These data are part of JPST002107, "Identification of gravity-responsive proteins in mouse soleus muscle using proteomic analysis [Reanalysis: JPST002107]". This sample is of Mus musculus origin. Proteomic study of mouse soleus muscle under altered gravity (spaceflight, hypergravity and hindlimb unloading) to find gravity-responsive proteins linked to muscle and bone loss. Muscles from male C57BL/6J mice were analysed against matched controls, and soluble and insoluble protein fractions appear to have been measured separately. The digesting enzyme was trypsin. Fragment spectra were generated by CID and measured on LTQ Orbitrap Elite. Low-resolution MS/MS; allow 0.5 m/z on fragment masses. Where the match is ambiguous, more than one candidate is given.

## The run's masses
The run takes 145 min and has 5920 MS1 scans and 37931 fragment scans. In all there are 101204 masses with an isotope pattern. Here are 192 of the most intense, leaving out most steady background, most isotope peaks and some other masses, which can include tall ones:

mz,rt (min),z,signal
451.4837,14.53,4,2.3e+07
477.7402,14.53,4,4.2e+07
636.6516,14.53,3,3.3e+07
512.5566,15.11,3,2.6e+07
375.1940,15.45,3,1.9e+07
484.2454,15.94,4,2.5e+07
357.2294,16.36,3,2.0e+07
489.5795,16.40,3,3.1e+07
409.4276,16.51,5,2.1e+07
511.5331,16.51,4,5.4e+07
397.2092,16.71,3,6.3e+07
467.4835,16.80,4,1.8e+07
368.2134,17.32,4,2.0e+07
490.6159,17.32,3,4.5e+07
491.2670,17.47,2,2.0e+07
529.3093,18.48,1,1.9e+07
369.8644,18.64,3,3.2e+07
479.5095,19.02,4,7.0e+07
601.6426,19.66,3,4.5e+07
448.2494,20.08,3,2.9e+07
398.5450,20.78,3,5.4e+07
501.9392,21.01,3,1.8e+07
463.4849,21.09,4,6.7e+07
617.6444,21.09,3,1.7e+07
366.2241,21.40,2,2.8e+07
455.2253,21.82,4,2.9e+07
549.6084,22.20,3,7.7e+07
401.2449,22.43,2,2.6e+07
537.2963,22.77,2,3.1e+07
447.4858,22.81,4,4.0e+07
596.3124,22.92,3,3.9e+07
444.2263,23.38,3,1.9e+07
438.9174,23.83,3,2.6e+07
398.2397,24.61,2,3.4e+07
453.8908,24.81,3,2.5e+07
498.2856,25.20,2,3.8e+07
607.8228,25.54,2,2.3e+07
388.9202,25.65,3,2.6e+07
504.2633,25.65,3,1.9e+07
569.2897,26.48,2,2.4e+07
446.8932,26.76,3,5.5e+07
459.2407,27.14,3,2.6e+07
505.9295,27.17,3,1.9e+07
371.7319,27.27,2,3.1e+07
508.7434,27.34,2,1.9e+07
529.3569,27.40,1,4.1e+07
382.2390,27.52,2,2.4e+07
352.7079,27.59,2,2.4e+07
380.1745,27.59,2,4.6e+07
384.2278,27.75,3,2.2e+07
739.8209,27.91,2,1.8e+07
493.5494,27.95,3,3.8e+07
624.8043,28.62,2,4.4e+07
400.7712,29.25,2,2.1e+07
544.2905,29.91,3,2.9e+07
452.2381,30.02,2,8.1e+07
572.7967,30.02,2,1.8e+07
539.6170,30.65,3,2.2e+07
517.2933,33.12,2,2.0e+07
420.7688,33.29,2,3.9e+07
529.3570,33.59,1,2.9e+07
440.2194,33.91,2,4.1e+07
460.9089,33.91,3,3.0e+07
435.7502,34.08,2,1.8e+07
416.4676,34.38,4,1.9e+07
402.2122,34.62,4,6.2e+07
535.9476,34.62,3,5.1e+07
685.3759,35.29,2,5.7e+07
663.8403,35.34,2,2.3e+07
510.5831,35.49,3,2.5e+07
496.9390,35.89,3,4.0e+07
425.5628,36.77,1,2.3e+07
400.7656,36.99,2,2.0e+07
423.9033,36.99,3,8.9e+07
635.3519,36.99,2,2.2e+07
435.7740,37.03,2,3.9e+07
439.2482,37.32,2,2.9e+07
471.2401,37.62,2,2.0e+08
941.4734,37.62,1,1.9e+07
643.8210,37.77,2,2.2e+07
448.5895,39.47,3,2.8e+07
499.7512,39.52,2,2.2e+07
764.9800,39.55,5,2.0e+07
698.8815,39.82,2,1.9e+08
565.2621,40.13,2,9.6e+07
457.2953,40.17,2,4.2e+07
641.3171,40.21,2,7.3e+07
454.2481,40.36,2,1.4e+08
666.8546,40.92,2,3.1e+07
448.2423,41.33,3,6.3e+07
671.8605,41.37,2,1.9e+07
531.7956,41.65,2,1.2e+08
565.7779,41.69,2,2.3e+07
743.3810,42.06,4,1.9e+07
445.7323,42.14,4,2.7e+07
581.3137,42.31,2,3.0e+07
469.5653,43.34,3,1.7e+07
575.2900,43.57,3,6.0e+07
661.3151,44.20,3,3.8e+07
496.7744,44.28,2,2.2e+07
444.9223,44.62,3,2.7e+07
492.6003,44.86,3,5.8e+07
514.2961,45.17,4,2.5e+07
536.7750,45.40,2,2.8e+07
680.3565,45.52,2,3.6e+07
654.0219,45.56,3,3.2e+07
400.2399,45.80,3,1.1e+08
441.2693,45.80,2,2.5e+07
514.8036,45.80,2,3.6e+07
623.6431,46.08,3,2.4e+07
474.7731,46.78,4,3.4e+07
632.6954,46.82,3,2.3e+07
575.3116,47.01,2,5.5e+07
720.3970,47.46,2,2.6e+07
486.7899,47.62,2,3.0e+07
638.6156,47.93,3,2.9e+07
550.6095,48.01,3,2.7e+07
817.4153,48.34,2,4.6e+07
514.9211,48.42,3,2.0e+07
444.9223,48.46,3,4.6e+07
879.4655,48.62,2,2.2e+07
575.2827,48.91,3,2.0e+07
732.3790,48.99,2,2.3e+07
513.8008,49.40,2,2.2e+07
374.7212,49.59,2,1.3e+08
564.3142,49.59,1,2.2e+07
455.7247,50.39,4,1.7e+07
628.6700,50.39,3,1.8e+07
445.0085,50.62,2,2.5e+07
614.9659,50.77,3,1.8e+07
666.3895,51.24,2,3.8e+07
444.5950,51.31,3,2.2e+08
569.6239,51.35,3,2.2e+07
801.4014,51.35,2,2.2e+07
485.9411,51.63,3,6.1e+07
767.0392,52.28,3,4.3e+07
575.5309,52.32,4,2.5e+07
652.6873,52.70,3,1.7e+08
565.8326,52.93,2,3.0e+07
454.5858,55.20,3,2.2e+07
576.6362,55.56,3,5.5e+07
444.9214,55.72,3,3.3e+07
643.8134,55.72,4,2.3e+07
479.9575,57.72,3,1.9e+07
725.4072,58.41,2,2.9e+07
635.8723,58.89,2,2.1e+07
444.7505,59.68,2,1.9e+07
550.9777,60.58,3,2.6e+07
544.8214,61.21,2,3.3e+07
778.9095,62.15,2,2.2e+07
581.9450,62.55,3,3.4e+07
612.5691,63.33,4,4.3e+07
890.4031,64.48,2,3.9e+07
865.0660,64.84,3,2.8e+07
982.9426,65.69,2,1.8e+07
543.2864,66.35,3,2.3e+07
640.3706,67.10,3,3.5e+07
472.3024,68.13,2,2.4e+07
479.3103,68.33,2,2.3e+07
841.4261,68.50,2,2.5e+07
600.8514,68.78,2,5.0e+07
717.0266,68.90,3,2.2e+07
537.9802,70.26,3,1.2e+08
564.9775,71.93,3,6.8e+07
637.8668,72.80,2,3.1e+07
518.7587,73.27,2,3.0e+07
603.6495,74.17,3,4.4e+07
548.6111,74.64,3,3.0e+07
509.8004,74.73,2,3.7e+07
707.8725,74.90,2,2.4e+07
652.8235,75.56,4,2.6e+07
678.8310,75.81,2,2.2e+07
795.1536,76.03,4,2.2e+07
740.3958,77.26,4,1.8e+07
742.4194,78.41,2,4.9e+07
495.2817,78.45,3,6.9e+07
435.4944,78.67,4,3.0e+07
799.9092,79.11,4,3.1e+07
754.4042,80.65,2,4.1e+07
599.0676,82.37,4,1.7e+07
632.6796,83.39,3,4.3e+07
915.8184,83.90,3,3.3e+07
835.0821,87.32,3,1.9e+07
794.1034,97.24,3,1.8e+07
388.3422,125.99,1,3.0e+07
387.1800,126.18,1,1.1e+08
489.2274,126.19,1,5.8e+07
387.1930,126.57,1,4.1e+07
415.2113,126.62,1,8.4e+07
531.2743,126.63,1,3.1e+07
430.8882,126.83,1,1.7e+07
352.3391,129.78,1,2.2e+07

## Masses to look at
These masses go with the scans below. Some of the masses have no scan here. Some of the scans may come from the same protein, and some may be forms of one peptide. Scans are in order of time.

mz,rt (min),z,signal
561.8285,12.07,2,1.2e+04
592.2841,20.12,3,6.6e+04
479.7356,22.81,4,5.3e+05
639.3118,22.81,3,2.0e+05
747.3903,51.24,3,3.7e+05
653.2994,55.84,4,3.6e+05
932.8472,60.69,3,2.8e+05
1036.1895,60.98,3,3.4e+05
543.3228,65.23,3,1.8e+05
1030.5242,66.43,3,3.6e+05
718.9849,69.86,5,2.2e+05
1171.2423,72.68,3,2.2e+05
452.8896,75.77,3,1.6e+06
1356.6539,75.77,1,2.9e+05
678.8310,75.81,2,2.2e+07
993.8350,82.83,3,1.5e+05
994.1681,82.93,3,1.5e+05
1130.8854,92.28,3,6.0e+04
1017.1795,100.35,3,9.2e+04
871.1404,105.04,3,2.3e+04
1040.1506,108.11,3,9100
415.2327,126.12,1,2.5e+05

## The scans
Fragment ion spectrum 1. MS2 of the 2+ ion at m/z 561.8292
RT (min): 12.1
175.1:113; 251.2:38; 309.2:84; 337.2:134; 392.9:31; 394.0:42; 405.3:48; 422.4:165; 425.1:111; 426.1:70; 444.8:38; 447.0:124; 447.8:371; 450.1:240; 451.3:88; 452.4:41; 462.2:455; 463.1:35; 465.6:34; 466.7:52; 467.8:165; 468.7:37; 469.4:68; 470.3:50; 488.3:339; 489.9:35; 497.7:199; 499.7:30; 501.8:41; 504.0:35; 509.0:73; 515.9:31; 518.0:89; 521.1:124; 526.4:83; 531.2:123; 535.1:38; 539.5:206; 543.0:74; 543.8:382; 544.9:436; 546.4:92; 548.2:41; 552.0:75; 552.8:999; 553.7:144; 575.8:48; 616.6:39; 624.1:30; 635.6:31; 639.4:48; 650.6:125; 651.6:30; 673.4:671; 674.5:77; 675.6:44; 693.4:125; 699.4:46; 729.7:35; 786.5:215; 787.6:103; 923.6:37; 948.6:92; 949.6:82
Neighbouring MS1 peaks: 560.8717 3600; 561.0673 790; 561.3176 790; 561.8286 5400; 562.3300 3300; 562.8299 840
Fragment ions:
* 175.1 = y1+ +R
* 488.3 = y5+
* 673.4 = y6+ +K(cam)
* 786.5 = y7+ +L
* 923.6 = y8+ +H
* 462.2 = y8++
* 497.7 = y9++ +A
* 526.4 = y10++ +G
* 450.1 = b5+
* 948.6 = b10+
* 309.2 = a4+ or b6-H2O++
* 337.2 = b4+ or y6++
* 552.8 = precursor-H2O++
* 451.3 = b5+ M+1
* 787.6 = y7+ M+1
Proposed peptide: AGAHLK(cam)GGAKR (weak, 45%); else AGAHLKGGAK(cam)R (very weak, 30%)
Localization is not certain.
Source protein: Glyceraldehyde-3-phosphate dehydrogenase (Gapdh, P16858), if the peptide is right

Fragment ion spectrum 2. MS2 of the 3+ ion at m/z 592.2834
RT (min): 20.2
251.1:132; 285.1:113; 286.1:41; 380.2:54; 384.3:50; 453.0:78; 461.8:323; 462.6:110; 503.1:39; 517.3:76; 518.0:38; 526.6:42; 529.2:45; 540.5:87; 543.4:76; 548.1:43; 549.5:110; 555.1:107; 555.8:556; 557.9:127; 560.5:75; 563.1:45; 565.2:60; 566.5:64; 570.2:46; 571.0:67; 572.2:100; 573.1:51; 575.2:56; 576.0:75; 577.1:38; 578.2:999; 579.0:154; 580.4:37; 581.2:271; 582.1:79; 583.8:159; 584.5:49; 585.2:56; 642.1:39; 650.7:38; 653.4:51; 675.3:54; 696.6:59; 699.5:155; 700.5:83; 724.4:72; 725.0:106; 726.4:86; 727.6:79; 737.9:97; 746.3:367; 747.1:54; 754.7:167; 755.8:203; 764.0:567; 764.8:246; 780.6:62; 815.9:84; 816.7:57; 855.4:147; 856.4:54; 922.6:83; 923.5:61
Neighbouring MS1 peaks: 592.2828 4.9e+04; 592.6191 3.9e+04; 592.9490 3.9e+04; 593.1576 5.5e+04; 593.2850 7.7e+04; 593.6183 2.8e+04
Fragment ions: -
Proposed peptide: none found

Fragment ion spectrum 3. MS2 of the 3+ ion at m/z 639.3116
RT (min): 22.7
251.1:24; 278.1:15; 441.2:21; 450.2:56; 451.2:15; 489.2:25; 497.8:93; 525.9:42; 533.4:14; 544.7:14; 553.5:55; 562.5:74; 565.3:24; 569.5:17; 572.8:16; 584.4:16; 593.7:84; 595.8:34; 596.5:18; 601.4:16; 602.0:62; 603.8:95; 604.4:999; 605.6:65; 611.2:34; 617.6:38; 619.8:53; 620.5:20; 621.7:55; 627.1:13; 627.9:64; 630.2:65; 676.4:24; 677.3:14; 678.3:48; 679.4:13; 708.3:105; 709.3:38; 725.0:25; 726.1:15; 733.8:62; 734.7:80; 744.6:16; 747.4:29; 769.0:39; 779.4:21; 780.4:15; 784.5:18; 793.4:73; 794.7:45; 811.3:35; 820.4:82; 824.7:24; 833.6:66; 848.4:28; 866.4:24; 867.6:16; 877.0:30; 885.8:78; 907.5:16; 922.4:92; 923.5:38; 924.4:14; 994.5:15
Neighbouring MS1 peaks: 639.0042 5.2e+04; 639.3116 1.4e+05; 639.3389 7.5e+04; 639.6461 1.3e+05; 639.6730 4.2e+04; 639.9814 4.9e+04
Fragment ions:
* 450.2 = y4+
* 565.3 = y5+ +D
* 678.3 = y6+ +I
* 793.4 = y7+ +D
* 922.4 = y8+ +E
* 525.9 = y9++ +K
* 604.4 = y11++ +AS
* 769.0 = y14++ +RGD
* 833.6 = y15++ +E
* 251.1 = b2+ +LH
* 708.3 = b6+
* 779.4 = b7+ +A
* 866.4 = b8+ +S
* 994.5 = b9+ +K
* 497.8 = b9++
* 619.8 = b11++ +ED
* 676.4 = b12++ +I
* 820.4 = b15++ +DTA
* 848.4 = b8-H2O+
* 451.2 = y4+ M+1
* 679.4 = y6+ M+1
* 709.3 = b6+ M+1
* 867.6 = b8+ M+1
* 923.5 = y8+ M+1
Proposed peptide: LHERGDASKEDIDTAMK (very strong, 99%)
Source protein: Hydroxyacyl-coenzyme A dehydrogenase, mitochondrial (Hadh, Q61425)

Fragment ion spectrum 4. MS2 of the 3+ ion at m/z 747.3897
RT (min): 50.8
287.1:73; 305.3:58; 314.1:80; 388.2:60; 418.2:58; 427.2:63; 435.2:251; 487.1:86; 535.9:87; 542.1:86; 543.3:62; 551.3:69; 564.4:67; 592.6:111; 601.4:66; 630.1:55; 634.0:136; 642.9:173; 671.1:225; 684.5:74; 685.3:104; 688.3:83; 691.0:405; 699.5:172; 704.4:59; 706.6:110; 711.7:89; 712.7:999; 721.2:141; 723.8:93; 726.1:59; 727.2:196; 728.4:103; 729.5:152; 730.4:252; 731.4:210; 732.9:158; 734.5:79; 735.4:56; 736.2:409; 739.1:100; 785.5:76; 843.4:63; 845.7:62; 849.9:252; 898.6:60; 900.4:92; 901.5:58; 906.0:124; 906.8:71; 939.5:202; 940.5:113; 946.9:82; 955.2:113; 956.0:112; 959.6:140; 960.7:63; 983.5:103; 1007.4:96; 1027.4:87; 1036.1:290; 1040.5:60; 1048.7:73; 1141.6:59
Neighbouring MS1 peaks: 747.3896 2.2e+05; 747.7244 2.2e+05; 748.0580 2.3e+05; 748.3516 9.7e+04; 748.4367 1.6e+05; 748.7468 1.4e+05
Fragment ions:
* 551.3 = y4+
* 688.3 = y5+ +H
* 959.6 = y8+ +GTI
* 671.1 = y12++
* 849.9 = y15++ +K(cam)GD
* 906.0 = y16++ +L
* 691.0 = y18+++ +C(cam)V
* 785.5 = b7+
* 900.4 = b8+ +D
* 845.7 = b16++
* 983.5 = b18++ +FE
* 939.5 = b9-H2O+
* 728.4 = b6+ or y13++
* 901.5 = b8+ M+1
* 960.7 = y8+ M+1
Proposed peptide: AVC(cam)VLK(cam)GDGPVQGTIHFEQK (weak, 50%); else AVC(cam)VLKGD(cam)GPVQGTIHFEQK (very weak, 5%); else AVC(cam)VLKGDGPVQGTIH(cam)FEQK (very weak, 5%)
Localization is not certain.
Source protein: Superoxide dismutase [Cu-Zn] (Sod1, P08228), if the peptide is right

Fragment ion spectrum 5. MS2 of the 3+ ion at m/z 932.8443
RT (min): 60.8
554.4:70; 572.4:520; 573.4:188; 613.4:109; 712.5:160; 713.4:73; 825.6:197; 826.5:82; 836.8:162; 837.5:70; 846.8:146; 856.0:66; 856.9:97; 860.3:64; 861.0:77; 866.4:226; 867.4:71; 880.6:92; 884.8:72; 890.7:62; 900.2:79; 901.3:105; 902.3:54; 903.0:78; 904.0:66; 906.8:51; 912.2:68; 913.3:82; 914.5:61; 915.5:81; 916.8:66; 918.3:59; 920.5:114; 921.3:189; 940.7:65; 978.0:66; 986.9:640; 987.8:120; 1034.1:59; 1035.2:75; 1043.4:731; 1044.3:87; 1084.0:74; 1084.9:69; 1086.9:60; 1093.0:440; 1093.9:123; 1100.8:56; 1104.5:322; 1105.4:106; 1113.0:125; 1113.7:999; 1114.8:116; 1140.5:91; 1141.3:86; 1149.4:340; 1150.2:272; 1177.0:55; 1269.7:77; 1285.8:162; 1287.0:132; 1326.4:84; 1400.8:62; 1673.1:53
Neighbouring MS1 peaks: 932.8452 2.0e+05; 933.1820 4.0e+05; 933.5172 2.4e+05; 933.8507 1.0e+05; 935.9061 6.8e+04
Fragment ions:
* 572.4 = y5+
* 1100.8 = y9+
* 836.8 = y14++
* 986.9 = y17++ +N(deam)GK
* 1043.4 = y18++ +I
* 1093.0 = y19++ +V
* 1149.4 = y20++ +L
* 866.4 = y23+++ +NGK
* 613.4 = b6+
* 712.5 = b7+ +V
* 825.6 = b8+ +I
* 940.7 = b9+ +N(deam)
* 913.3 = b17++
* 1113.0 = b20++ +ERD
* 846.8 = b23+++ +PTN
* 554.4 = y5-H2O+
* 1104.5 = b20-H2O++ or b20-NH3++
* 573.4 = y5+ M+1
* 713.4 = b7+ M+1
* 826.5 = b8+ M+1
Proposed peptide: AENGKLVIN(deam)GKPITIFQERDPTNIK (moderate, 70%); else AENGKLVINGKPITIFQ(deam)ERDPTNIK (very weak, 10%)
Localization is not certain.
Source protein: Glyceraldehyde-3-phosphate dehydrogenase (Gapdh, P16858), if the peptide is right

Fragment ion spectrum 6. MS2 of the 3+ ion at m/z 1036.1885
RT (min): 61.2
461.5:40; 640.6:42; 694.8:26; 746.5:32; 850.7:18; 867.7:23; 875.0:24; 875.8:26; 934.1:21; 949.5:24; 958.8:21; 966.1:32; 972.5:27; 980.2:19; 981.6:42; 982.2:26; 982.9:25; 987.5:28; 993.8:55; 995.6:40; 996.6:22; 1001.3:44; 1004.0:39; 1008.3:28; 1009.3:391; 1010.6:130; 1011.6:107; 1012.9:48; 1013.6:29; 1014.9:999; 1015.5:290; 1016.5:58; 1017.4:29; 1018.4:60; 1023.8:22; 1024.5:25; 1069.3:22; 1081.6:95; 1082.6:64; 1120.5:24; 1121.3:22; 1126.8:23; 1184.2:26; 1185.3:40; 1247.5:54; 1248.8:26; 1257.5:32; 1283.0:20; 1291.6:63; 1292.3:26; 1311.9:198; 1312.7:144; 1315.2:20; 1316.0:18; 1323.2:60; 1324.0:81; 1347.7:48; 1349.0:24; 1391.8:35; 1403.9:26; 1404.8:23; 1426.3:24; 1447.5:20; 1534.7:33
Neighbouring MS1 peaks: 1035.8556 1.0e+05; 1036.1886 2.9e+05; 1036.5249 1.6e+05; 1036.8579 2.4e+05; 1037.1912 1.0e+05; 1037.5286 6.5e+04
Fragment ions:
* 461.5 = y4+
* 1247.5 = y10+
* 1403.9 = y12+ +GV
* 1534.7 = y13+ +M
* 1185.3 = y21++
* 640.6 = b6+
* 1010.6 = b10+
* 1081.6 = b11+ +A
* 1184.2 = b22++
* 1323.2 = b24++ +YD
* 1082.6 = b11+ M+1
* 1404.8 = y12+ M+1
Proposed peptide: RVIISAPSADAPM(ox)FVMGVNHEKYDNSLK selected as M+1 (strong, 90%)
Source protein: Glyceraldehyde-3-phosphate dehydrogenase (Gapdh, P16858)

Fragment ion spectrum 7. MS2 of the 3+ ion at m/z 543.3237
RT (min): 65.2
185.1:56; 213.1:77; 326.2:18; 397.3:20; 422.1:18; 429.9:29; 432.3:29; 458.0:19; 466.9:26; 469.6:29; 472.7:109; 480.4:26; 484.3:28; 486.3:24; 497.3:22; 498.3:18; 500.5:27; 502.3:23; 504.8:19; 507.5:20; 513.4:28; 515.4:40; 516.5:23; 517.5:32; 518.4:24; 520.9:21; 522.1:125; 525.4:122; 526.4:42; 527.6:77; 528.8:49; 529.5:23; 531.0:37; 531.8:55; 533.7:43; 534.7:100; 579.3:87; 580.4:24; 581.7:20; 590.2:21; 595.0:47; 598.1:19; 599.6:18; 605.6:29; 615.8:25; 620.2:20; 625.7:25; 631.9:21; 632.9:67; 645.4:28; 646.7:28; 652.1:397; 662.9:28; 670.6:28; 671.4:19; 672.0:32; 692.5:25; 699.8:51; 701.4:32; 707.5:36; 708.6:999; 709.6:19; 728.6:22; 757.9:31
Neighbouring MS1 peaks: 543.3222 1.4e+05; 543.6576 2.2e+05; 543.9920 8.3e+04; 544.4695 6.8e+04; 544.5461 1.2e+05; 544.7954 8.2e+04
Fragment ions:
* 432.3 = y3+ +QER
* 579.3 = y4+ +F
* 652.1 = y11++
* 708.6 = y12++ +I
* 472.7 = y12+++
* 213.1 = b2+ +LV
* 497.3 = b5+ +ING
* 525.4 = b10++
* 185.1 = a2+
* 580.4 = y4+ M+1
Proposed peptide: LVINGKPITIFQER (very strong, 99%)
Source protein: Glyceraldehyde-3-phosphate dehydrogenase (Gapdh, P16858)

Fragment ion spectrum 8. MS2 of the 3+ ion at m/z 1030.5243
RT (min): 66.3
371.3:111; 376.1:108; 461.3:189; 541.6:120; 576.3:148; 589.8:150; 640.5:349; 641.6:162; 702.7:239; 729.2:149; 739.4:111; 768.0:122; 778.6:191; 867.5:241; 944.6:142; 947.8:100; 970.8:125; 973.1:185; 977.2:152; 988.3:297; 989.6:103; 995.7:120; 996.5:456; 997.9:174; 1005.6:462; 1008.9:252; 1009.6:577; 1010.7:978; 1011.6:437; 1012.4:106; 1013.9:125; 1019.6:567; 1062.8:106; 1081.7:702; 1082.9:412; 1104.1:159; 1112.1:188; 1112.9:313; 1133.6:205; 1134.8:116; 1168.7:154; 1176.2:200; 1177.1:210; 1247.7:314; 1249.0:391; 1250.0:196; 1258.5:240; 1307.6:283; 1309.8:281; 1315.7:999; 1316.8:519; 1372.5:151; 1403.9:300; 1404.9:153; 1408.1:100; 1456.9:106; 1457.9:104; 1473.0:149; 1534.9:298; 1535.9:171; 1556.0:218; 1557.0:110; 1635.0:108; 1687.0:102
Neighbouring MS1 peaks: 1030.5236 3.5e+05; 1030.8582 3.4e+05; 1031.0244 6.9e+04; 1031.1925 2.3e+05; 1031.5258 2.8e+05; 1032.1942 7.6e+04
Fragment ions:
* 461.3 = y4+
* 576.3 = y5+ +D
* 739.4 = y6+ +Y
* 867.5 = y7+ +K
* 996.5 = y8+ +E
* 1133.6 = y9+ +H
* 1247.7 = y10+ +N
* 1403.9 = y12+ +GV
* 702.7 = y12++
* 1534.9 = y13+ +M
* 768.0 = y13++
* 1177.1 = y21++
* 640.5 = b6+
* 1010.7 = b10+
* 1081.7 = b11+ +A
* 541.6 = b11++
* 1309.8 = b13+ +PM
* 1456.9 = b14+ +F
* 729.2 = b14++
* 1556.0 = b15+ +V
* 778.6 = b15++
* 1687.0 = b16+ +M
* 1112.1 = b21++
* 1176.2 = b22++ +K
* 1372.5 = b25++ +YDN
* 944.6 = b26+++ +S
* 1249.0 = b23-H2O++
* 641.6 = b6+ M+1
* 1011.6 = b10+ M+1
* 1082.9 = b11+ M+1
* 1134.8 = y9+ M+1
* 1404.9 = y12+ M+1
* 1457.9 = b14+ M+1
* 1535.9 = y13+ M+1
* 1557.0 = b15+ M+1
Proposed peptide: RVIISAPSADAPMFVMGVNHEKYDNSLK (very strong, 99%)
Source protein: Glyceraldehyde-3-phosphate dehydrogenase (Gapdh, P16858)

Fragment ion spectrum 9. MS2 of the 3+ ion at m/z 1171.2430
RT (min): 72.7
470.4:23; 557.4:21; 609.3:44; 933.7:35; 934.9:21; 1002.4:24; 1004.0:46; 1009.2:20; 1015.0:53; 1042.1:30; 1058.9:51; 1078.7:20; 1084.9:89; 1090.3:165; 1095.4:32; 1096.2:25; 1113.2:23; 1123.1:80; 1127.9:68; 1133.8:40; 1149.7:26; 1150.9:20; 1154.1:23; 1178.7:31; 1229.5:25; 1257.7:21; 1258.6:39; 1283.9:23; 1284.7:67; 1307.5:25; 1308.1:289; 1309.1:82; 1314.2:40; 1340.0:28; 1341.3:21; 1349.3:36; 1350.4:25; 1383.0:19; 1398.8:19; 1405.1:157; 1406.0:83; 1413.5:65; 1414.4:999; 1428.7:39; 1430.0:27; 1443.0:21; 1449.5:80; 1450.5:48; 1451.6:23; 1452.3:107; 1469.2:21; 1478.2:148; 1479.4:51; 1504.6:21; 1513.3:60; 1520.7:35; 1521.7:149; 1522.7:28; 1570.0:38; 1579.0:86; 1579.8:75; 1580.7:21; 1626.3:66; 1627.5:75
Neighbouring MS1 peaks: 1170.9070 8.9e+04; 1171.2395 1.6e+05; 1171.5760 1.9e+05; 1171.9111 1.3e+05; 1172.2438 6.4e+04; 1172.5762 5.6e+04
Fragment ions:
* 609.3 = y5+
* 1258.6 = y10+
* 1428.7 = y12+ +AV
* 1002.4 = y17++
* 1058.9 = y18++ +I
* 1308.1 = y23++
* 1414.4 = y25++ +PD
* 1478.2 = y27++ +GA
* 1521.7 = y28++ +S
* 1579.0 = y29++ +D
* 470.4 = b4+
* 557.4 = b5+ +S
* 1452.3 = b27++
* 1520.7 = b28++ +H
* 1084.9 = b30+++ +PD
* 1405.1 = y25-H2O++
* 1090.3 = y30-NH3+++ or y30-H2O+++
Proposed peptide: LLQDSGAPDGTLNIIHGQ(deam)HDAVNFIC(cam)DHPDIK (weak, 40%); else LLQDSGAPDGTLNIIHGQHDAVNFIC(cam)DHPDIK selected as M+1 (very weak, 25%); else LLQDSGAPDGTLN(deam)IIHGQHDAVNFIC(cam)DHPDIK (very weak, 10%); else LLQDSGAPDGTLNIIHGQHDAVN(deam)FIC(cam)DHPDIK (very weak, 5%)
Source protein: Methylmalonate-semialdehyde/malonate-semialdehyde dehydrogenase [acylating], mitochondrial (Aldh6a1, Q9EQ20)

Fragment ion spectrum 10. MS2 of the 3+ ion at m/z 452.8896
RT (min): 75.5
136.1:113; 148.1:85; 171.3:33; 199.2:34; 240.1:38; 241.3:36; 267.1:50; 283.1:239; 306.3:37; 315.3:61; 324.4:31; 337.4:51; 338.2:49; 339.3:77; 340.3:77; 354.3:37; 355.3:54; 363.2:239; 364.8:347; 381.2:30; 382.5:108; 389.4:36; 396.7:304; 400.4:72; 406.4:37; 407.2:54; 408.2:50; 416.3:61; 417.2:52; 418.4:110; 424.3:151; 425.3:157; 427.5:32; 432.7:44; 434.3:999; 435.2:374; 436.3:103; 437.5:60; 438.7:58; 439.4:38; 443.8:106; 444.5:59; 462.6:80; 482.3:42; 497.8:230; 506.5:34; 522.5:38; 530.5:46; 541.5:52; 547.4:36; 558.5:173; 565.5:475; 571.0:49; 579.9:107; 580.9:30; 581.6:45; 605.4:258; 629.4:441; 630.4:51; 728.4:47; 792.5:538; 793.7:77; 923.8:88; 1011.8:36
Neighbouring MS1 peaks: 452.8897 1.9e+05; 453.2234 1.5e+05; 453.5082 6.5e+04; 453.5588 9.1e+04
Fragment ions:
* 148.1 = y1+ +E
* 363.2 = y3+ +SK
* 434.3 = y4+ +A
* 565.5 = y5+ +M
* 283.1 = y5++
* 728.4 = y6+ +Y
* 364.8 = y6++
* 400.4 = y7++ +A
* 522.5 = y9++ +LM
* 579.9 = y10++ +D
* 199.2 = b2+ +VV
* 315.3 = b6++
* 792.5 = b7+ +Y
* 396.7 = b7++
* 462.6 = b8++ +M
* 497.8 = b9++ +A
* 605.4 = b11++ +SK
* 416.3 = y4-H2O+
* 547.4 = y5-H2O+
* 306.3 = b6-H2O++
* 171.3 = a2+
* 629.4 = b6+ or y11++
* 136.1 = immonium Y
* 435.2 = y4+ M+1
Proposed peptide: VVDLMAYMASKE (very strong, 99%)
Source protein: Glyceraldehyde-3-phosphate dehydrogenase (Gapdh, P16858)

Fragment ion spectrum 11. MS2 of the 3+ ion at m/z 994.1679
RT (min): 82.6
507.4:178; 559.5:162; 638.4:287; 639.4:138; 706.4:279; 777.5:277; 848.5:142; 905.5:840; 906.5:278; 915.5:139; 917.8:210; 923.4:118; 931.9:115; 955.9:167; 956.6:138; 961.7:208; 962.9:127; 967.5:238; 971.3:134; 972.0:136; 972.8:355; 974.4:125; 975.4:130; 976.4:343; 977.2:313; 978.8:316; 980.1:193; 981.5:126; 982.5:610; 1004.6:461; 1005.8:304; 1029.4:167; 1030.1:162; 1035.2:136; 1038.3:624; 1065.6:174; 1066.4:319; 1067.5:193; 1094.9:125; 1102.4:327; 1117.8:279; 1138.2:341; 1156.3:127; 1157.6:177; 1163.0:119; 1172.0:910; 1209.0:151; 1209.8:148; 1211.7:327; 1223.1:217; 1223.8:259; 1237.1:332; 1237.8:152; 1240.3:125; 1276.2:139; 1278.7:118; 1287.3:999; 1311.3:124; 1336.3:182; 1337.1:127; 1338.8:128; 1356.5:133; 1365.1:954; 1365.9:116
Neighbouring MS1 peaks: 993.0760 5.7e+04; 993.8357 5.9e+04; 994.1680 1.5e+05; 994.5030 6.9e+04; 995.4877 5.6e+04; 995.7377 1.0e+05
Fragment ions:
* 706.4 = y7+
* 777.5 = y8+ +A
* 848.5 = y9+ +A
* 905.5 = y10+ +G
* 1004.6 = y11+ +V
* 1065.6 = y21++
* 1172.0 = y23++ +PD
* 1237.1 = y24++ +M
* 1336.3 = y26++ +VV
* 1365.1 = y27++ +G
* 507.4 = b5+
* 638.4 = b6+ +M
* 931.9 = b17++
* 1038.3 = b19++ +LV
* 1066.4 = b20++ +G
* 1102.4 = b21++ +A
* 559.5 = y6+ or y12++
* 639.4 = b6+ M+1
* 906.5 = y10+ M+1
Proposed peptide: NHGVVMPDANKENTLNQLVGAAFGAAGQR selected as M+1 (strong, 85%)
Source protein: Methylmalonate-semialdehyde/malonate-semialdehyde dehydrogenase [acylating], mitochondrial (Aldh6a1, Q9EQ20)

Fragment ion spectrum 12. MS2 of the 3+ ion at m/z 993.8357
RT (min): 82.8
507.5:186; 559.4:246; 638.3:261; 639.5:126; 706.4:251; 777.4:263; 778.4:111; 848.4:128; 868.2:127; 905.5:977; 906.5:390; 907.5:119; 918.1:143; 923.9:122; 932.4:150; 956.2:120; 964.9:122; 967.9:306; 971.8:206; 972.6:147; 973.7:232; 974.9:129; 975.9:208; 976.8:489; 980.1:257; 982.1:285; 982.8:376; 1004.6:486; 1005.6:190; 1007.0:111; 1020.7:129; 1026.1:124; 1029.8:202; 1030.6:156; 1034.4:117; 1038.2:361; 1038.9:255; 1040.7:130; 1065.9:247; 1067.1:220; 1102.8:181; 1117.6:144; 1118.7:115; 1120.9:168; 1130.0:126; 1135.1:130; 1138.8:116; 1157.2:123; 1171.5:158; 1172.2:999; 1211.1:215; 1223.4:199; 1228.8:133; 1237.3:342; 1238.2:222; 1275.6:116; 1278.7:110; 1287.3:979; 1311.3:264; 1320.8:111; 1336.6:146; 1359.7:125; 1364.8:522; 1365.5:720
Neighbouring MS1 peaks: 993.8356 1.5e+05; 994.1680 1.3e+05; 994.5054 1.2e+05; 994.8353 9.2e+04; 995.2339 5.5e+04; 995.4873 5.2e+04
Fragment ions:
* 706.4 = y7+
* 777.4 = y8+ +A
* 848.4 = y9+ +A
* 905.5 = y10+ +G
* 1004.6 = y11+ +V
* 1117.6 = y12+ +L
* 1359.7 = y14+ +NQ
* 1065.9 = y21++
* 1237.3 = y24++ +MPD
* 1364.8 = y27++ +GVV
* 638.3 = b6+
* 868.2 = b16++
* 1038.2 = b19++ +QLV
* 1211.1 = b23++
* 559.4 = y6+ or y12++
* 1275.6 = b12-NH3+ or b25++
* 639.5 = b6+ M+1
* 778.4 = y8+ M+1
* 906.5 = y10+ M+1
* 1005.6 = y11+ M+1
* 1118.7 = y12+ M+1
Proposed peptide: NHGVVMPDANKENTLNQLVGAAFGAAGQR (very strong, 99%)
Source protein: Methylmalonate-semialdehyde/malonate-semialdehyde dehydrogenase [acylating], mitochondrial (Aldh6a1, Q9EQ20)

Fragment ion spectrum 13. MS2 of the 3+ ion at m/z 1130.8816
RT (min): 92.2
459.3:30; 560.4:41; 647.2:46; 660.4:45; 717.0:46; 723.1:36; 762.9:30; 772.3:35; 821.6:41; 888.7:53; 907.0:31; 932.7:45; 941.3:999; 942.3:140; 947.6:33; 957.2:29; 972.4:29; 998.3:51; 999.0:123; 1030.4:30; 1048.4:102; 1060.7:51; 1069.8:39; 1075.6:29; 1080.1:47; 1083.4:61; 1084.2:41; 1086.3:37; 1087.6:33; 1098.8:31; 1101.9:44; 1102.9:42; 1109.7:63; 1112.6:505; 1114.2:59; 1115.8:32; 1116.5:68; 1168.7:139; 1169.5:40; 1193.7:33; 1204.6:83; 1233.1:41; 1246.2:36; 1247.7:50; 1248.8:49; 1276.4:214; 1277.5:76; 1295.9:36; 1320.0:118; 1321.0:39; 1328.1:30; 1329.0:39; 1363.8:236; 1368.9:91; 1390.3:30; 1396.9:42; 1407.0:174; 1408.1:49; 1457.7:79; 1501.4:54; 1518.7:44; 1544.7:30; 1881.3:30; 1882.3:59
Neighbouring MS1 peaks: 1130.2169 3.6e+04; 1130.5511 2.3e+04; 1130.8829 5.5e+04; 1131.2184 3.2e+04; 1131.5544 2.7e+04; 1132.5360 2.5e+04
Fragment ions:
* 888.7 = y7+
* 1881.3 = y15+
* 941.3 = y15++
* 999.0 = y16++ +D
* 1048.4 = y17++ +V
* 1112.6 = y19++ +GA
* 1204.6 = y21++ +AL
* 1276.4 = y23++ +GS
* 1320.0 = y24++ +S
* 1407.0 = y26++ +SS
* 1396.9 = y11-H2O+
* 1168.7 = b12+ or y20++
Proposed peptide: (carb)-MESSTSSSGSALGAVDPQLQHFIEVETQKQR (moderate, 75%)
Source protein: Mitochondrial import inner membrane translocase subunit Tim8 A (Timm8a1, Q9WVA2), if the peptide is right

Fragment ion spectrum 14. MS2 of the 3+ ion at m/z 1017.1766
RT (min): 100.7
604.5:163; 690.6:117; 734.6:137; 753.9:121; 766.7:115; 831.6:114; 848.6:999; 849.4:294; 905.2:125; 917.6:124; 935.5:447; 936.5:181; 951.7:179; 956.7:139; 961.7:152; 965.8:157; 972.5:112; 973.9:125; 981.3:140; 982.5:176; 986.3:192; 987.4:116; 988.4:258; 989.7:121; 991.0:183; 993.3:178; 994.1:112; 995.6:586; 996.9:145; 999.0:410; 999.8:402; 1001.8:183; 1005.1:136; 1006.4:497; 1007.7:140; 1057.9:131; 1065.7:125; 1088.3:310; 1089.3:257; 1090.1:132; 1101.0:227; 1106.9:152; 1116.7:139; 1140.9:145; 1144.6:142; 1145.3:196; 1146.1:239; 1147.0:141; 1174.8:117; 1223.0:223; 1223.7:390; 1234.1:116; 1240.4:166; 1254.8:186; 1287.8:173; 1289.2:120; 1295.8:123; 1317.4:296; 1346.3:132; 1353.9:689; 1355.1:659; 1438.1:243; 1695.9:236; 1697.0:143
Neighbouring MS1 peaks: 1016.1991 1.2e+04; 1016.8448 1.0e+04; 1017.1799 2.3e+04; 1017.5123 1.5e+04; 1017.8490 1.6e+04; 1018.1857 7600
Fragment ions:
* 604.5 = y5+
* 935.5 = y8+ +SDE
* 1006.4 = y9+ +A
* 734.6 = y13++
* 1695.9 = y15+ +PM
* 905.2 = y16++ +I
* 961.7 = y17++ +I
* 1240.4 = y22++
* 1353.9 = b12+
* 965.8 = b17++
* 1057.9 = b19++ +LA
* 1438.1 = b26++
* 956.7 = b17-H2O++
* 848.6 = y7+ or y15++
* 936.5 = y8+ M+1
* 1697.0 = y15+ M+1
Proposed peptide: VLELDNVKSEIIPMFSNLASDEQDSVR selected as M+1 (very weak, 35%); else VLELDNVKSEIIPMFSN(deam)LASDEQDSVR (very weak, 35%); else VLELDN(deam)VKSEIIPMFSNLASDEQDSVR (very weak, 10%)
Source protein: Serine/threonine-protein phosphatase 2A 65 kDa regulatory subunit A alpha isoform (Ppp2r1a, Q76MZ3), if the peptide is right

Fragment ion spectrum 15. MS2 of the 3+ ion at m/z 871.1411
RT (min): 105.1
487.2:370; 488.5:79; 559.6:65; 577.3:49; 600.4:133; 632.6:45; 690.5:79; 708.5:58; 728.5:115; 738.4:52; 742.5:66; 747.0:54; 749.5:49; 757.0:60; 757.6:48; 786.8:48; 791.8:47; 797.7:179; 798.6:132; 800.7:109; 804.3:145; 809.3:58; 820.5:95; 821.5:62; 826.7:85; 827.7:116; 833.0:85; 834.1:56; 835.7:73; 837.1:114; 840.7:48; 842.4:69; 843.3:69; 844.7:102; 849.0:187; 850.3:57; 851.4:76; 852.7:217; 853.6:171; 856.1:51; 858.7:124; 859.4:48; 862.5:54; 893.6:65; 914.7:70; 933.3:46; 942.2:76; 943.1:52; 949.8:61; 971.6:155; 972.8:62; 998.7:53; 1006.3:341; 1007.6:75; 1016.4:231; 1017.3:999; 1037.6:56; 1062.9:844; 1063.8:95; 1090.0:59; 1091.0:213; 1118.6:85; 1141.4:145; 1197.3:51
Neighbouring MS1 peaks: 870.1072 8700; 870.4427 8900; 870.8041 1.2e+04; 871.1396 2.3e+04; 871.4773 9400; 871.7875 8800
Fragment ions:
* 487.2 = y4+
* 600.4 = y5+ +L
* 728.5 = y6+ +Q
* 914.7 = y7+ +W
* 971.6 = y8+ +G
* 1118.6 = y9+ +F
* 837.1 = y14++
* 893.6 = y15++ +I
* 1037.6 = b11+
* 690.5 = b14++ +VQD
* 747.0 = b15++ +I
* 820.5 = b16++ +F
* 849.0 = b17++ +G
* 942.2 = b18++ +W
* 1006.3 = b19++ +Q
* 1062.9 = b20++ +L
* 972.8 = y8+ M+1
Proposed peptide: SPVDAGKAVIVVQDIFGWQLPNTR selected as M+1 (very strong, 99%)
Source protein: Carboxymethylenebutenolidase homolog (Cmbl, Q8R1G2)

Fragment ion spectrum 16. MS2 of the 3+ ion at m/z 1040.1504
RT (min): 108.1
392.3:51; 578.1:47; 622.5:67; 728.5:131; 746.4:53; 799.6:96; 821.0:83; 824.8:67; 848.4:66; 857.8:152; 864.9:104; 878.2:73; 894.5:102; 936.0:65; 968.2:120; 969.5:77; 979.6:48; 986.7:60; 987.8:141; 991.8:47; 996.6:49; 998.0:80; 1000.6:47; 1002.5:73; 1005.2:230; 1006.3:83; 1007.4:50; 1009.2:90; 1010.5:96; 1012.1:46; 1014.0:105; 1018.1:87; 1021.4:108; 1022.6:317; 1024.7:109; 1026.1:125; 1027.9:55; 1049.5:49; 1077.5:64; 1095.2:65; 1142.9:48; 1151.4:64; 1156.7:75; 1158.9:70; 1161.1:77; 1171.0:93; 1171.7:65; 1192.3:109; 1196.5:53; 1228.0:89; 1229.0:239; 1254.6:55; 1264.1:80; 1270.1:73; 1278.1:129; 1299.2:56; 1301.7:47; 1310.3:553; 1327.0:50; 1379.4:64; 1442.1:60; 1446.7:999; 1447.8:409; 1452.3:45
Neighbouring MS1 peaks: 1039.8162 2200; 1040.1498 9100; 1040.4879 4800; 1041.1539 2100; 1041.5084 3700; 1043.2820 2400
Fragment ions:
* 728.5 = y6+
* 799.6 = y7+ +A
* 857.8 = y15++
* 968.2 = y17++ +GY
* 1171.0 = y20++ +NEY
* 1229.0 = y21++ +D
* 1310.3 = y22++ +Y
* 1446.7 = y24++ +SW
* 1021.4 = b8+
* 1095.2 = b18++
* 1278.1 = b21++ +MAY
* 1156.7 = a9+
Proposed peptide: LISWYDNEYGYSN(deam)RVVDLMAYMASKE (moderate, 75%)
Source protein: Glyceraldehyde-3-phosphate dehydrogenase (Gapdh, P16858), if the peptide is right

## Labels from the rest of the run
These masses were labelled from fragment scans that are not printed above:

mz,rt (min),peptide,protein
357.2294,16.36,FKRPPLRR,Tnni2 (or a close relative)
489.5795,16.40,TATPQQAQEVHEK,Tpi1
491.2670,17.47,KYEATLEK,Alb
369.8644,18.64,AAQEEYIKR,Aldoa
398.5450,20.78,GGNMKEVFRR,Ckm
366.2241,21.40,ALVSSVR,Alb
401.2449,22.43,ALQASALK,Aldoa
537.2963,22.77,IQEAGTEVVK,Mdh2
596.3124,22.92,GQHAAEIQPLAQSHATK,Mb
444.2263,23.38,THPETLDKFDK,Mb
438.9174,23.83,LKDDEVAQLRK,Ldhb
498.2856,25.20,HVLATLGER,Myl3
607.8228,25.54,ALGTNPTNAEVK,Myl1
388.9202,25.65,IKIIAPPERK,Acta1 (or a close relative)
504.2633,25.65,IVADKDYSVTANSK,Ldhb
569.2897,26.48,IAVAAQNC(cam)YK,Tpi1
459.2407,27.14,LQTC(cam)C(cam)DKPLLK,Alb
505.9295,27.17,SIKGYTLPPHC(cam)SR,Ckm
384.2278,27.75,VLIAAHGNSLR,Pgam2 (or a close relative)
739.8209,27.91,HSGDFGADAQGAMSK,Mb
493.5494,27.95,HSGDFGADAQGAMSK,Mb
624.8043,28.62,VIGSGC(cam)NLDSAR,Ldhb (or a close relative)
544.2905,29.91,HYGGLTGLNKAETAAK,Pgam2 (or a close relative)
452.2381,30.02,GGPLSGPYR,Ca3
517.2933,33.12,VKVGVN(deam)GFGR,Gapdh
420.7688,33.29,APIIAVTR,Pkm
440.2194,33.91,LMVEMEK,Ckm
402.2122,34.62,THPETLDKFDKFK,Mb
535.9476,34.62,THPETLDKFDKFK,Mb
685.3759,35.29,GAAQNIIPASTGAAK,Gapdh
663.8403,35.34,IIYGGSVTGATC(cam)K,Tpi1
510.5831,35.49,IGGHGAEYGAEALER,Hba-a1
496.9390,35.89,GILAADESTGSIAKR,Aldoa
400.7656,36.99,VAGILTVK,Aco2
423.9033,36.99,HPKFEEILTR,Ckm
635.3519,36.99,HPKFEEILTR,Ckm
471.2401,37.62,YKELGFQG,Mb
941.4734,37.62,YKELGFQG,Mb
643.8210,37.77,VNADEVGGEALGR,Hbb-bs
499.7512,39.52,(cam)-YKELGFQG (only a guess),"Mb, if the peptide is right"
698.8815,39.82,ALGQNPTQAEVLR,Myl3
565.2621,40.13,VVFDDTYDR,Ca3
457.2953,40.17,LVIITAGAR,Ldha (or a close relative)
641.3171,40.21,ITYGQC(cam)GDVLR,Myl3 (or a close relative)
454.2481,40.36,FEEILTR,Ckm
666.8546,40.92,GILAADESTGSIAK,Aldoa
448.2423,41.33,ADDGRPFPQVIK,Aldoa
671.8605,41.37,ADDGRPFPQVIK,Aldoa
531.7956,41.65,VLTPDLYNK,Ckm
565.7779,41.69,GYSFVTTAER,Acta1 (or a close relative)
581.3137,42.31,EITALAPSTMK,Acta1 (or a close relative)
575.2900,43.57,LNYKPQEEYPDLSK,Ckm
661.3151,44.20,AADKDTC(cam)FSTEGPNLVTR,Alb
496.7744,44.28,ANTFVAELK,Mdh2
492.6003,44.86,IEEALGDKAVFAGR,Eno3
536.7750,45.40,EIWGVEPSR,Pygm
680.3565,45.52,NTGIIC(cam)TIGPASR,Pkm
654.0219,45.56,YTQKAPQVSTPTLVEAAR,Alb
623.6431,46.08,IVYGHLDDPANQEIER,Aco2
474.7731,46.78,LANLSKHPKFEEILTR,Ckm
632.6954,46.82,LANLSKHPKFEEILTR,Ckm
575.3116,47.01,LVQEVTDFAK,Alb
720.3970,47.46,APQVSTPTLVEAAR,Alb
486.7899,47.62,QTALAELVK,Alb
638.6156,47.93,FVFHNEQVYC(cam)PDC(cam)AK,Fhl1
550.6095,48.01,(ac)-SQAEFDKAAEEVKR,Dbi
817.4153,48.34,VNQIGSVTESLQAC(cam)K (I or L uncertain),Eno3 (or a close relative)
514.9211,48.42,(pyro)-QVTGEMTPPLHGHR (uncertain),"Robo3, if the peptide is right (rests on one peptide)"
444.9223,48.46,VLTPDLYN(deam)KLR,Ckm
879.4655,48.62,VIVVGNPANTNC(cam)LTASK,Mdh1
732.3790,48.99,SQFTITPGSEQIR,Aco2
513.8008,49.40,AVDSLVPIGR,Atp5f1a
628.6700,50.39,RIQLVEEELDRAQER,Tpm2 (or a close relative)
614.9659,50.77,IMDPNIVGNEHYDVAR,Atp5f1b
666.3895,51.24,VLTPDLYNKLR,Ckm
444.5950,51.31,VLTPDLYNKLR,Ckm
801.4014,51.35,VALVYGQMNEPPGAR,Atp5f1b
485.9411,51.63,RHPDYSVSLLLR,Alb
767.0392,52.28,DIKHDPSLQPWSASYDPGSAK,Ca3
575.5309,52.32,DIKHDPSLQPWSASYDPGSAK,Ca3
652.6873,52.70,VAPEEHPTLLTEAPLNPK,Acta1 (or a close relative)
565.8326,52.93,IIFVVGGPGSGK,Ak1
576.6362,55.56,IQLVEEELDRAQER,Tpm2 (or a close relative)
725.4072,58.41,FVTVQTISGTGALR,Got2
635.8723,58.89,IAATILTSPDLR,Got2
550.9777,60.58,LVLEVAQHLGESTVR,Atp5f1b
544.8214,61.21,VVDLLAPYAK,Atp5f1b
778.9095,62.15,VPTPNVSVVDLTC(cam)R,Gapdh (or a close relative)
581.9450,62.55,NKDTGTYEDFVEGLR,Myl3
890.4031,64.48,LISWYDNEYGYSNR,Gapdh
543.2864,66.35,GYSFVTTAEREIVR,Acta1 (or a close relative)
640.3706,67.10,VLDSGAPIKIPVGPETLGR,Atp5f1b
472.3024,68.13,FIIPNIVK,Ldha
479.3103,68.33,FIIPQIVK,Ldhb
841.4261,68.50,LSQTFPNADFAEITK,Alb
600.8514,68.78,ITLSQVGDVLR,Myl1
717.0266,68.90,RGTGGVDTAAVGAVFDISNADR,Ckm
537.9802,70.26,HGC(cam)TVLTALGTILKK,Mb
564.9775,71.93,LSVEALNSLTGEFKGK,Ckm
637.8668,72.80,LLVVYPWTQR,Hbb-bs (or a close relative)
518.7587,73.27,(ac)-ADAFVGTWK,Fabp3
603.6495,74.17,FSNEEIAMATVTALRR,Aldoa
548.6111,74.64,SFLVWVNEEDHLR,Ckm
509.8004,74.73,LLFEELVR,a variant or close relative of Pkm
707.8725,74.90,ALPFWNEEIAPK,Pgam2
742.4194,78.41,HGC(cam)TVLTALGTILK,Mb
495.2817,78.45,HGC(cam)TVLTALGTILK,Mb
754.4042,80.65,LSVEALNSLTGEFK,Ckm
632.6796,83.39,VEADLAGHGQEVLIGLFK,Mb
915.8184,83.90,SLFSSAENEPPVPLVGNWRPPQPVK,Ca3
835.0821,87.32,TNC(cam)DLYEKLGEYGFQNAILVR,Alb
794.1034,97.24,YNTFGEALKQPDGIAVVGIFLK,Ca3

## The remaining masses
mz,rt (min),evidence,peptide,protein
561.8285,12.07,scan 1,AGAHLK(cam)GGAKR (only a guess),"Gapdh, if the peptide is right"
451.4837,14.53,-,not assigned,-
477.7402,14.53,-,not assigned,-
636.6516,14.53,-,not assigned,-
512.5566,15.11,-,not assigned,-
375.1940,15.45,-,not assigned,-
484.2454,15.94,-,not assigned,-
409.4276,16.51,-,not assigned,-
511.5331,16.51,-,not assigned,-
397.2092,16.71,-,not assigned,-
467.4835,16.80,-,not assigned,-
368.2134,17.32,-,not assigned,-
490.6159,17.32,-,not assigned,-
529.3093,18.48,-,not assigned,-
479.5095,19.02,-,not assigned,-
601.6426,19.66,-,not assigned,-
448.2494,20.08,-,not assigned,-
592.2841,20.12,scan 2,not assigned,-
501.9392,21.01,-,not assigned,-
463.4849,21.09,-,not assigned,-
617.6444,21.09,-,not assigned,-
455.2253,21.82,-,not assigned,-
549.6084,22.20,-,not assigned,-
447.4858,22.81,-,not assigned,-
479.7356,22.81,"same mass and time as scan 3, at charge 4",LHERGDASKEDIDTAMK,Hadh
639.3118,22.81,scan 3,LHERGDASKEDIDTAMK,Hadh
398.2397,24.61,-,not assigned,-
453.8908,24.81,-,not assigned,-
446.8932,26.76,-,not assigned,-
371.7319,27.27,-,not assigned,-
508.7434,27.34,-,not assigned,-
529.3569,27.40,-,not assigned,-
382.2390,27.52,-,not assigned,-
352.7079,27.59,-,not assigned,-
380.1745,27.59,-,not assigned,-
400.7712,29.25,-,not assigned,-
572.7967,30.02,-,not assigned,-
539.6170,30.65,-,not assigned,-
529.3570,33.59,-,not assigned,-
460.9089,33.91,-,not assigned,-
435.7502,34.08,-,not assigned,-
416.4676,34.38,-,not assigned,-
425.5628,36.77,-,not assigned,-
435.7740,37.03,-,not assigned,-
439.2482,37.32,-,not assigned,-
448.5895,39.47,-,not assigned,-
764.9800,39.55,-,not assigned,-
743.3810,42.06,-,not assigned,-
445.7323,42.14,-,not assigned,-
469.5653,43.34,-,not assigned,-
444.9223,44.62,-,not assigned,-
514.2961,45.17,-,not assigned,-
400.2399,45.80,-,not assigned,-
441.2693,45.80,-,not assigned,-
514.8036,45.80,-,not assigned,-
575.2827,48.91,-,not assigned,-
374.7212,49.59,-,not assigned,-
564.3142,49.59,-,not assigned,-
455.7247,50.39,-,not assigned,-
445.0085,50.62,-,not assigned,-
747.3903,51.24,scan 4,AVC(cam)VLK(cam)GDGPVQGTIHFEQK (only a guess),"Sod1, if the peptide is right"
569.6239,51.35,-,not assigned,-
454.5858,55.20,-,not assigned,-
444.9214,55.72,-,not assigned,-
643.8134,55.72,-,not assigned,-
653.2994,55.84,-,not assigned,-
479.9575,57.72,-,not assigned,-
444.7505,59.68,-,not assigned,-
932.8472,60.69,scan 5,AENGKLVIN(deam)GKPITIFQERDPTNIK (uncertain),"Gapdh, if the peptide is right"
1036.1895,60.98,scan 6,RVIISAPSADAPM(ox)FVMGVNHEKYDNSLK selected as M+1,Gapdh
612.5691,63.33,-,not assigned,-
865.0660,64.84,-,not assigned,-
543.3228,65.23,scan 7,LVINGKPITIFQER,Gapdh
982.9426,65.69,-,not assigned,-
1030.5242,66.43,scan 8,RVIISAPSADAPMFVMGVNHEKYDNSLK,Gapdh
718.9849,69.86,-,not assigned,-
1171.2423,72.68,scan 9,LLQDSGAPDGTLNIIHGQ(deam)HDAVNFIC(cam)DHPDIK (modification uncertain),Aldh6a1
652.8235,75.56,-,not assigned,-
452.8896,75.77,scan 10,VVDLMAYMASKE,Gapdh
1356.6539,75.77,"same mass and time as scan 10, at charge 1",VVDLMAYMASKE,Gapdh
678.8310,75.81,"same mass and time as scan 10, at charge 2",VVDLMAYMASKE,Gapdh
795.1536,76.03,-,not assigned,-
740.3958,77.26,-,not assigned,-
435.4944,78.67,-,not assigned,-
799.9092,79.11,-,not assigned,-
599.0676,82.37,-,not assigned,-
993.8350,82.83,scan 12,NHGVVMPDANKENTLNQLVGAAFGAAGQR,Aldh6a1
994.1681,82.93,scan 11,NHGVVMPDANKENTLNQLVGAAFGAAGQR selected as M+1,Aldh6a1
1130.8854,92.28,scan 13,(carb)-MESSTSSSGSALGAVDPQLQHFIEVETQKQR (uncertain),"Timm8a1, if the peptide is right"
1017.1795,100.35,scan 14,VLELDNVKSEIIPMFSNLASDEQDSVR selected as M+1 (only a guess),"Ppp2r1a, if the peptide is right"
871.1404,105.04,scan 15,SPVDAGKAVIVVQDIFGWQLPNTR selected as M+1,Cmbl
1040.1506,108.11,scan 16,LISWYDNEYGYSN(deam)RVVDLMAYMASKE (uncertain),"Gapdh, if the peptide is right"
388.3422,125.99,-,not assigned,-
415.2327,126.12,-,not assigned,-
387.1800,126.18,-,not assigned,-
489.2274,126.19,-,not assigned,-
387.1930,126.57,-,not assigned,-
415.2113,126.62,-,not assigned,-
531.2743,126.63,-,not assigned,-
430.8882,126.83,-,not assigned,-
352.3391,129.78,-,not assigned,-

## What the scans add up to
- Scans 6, 7, 8 and 10: 3 peptides of Glyceraldehyde-3-phosphate dehydrogenase (Gapdh, P16858). These scans cover residues 65-78, 116-143 and 322-333 of its 333 residues. Scans 1, 5 and 16 may belong here too.
- Scans 9, 11 and 12: 2 peptides of Methylmalonate-semialdehyde/malonate-semialdehyde dehydrogenase [acylating], mitochondrial (Aldh6a1, Q9EQ20). These scans cover residues 224-255 and 288-316 of its 535 residues.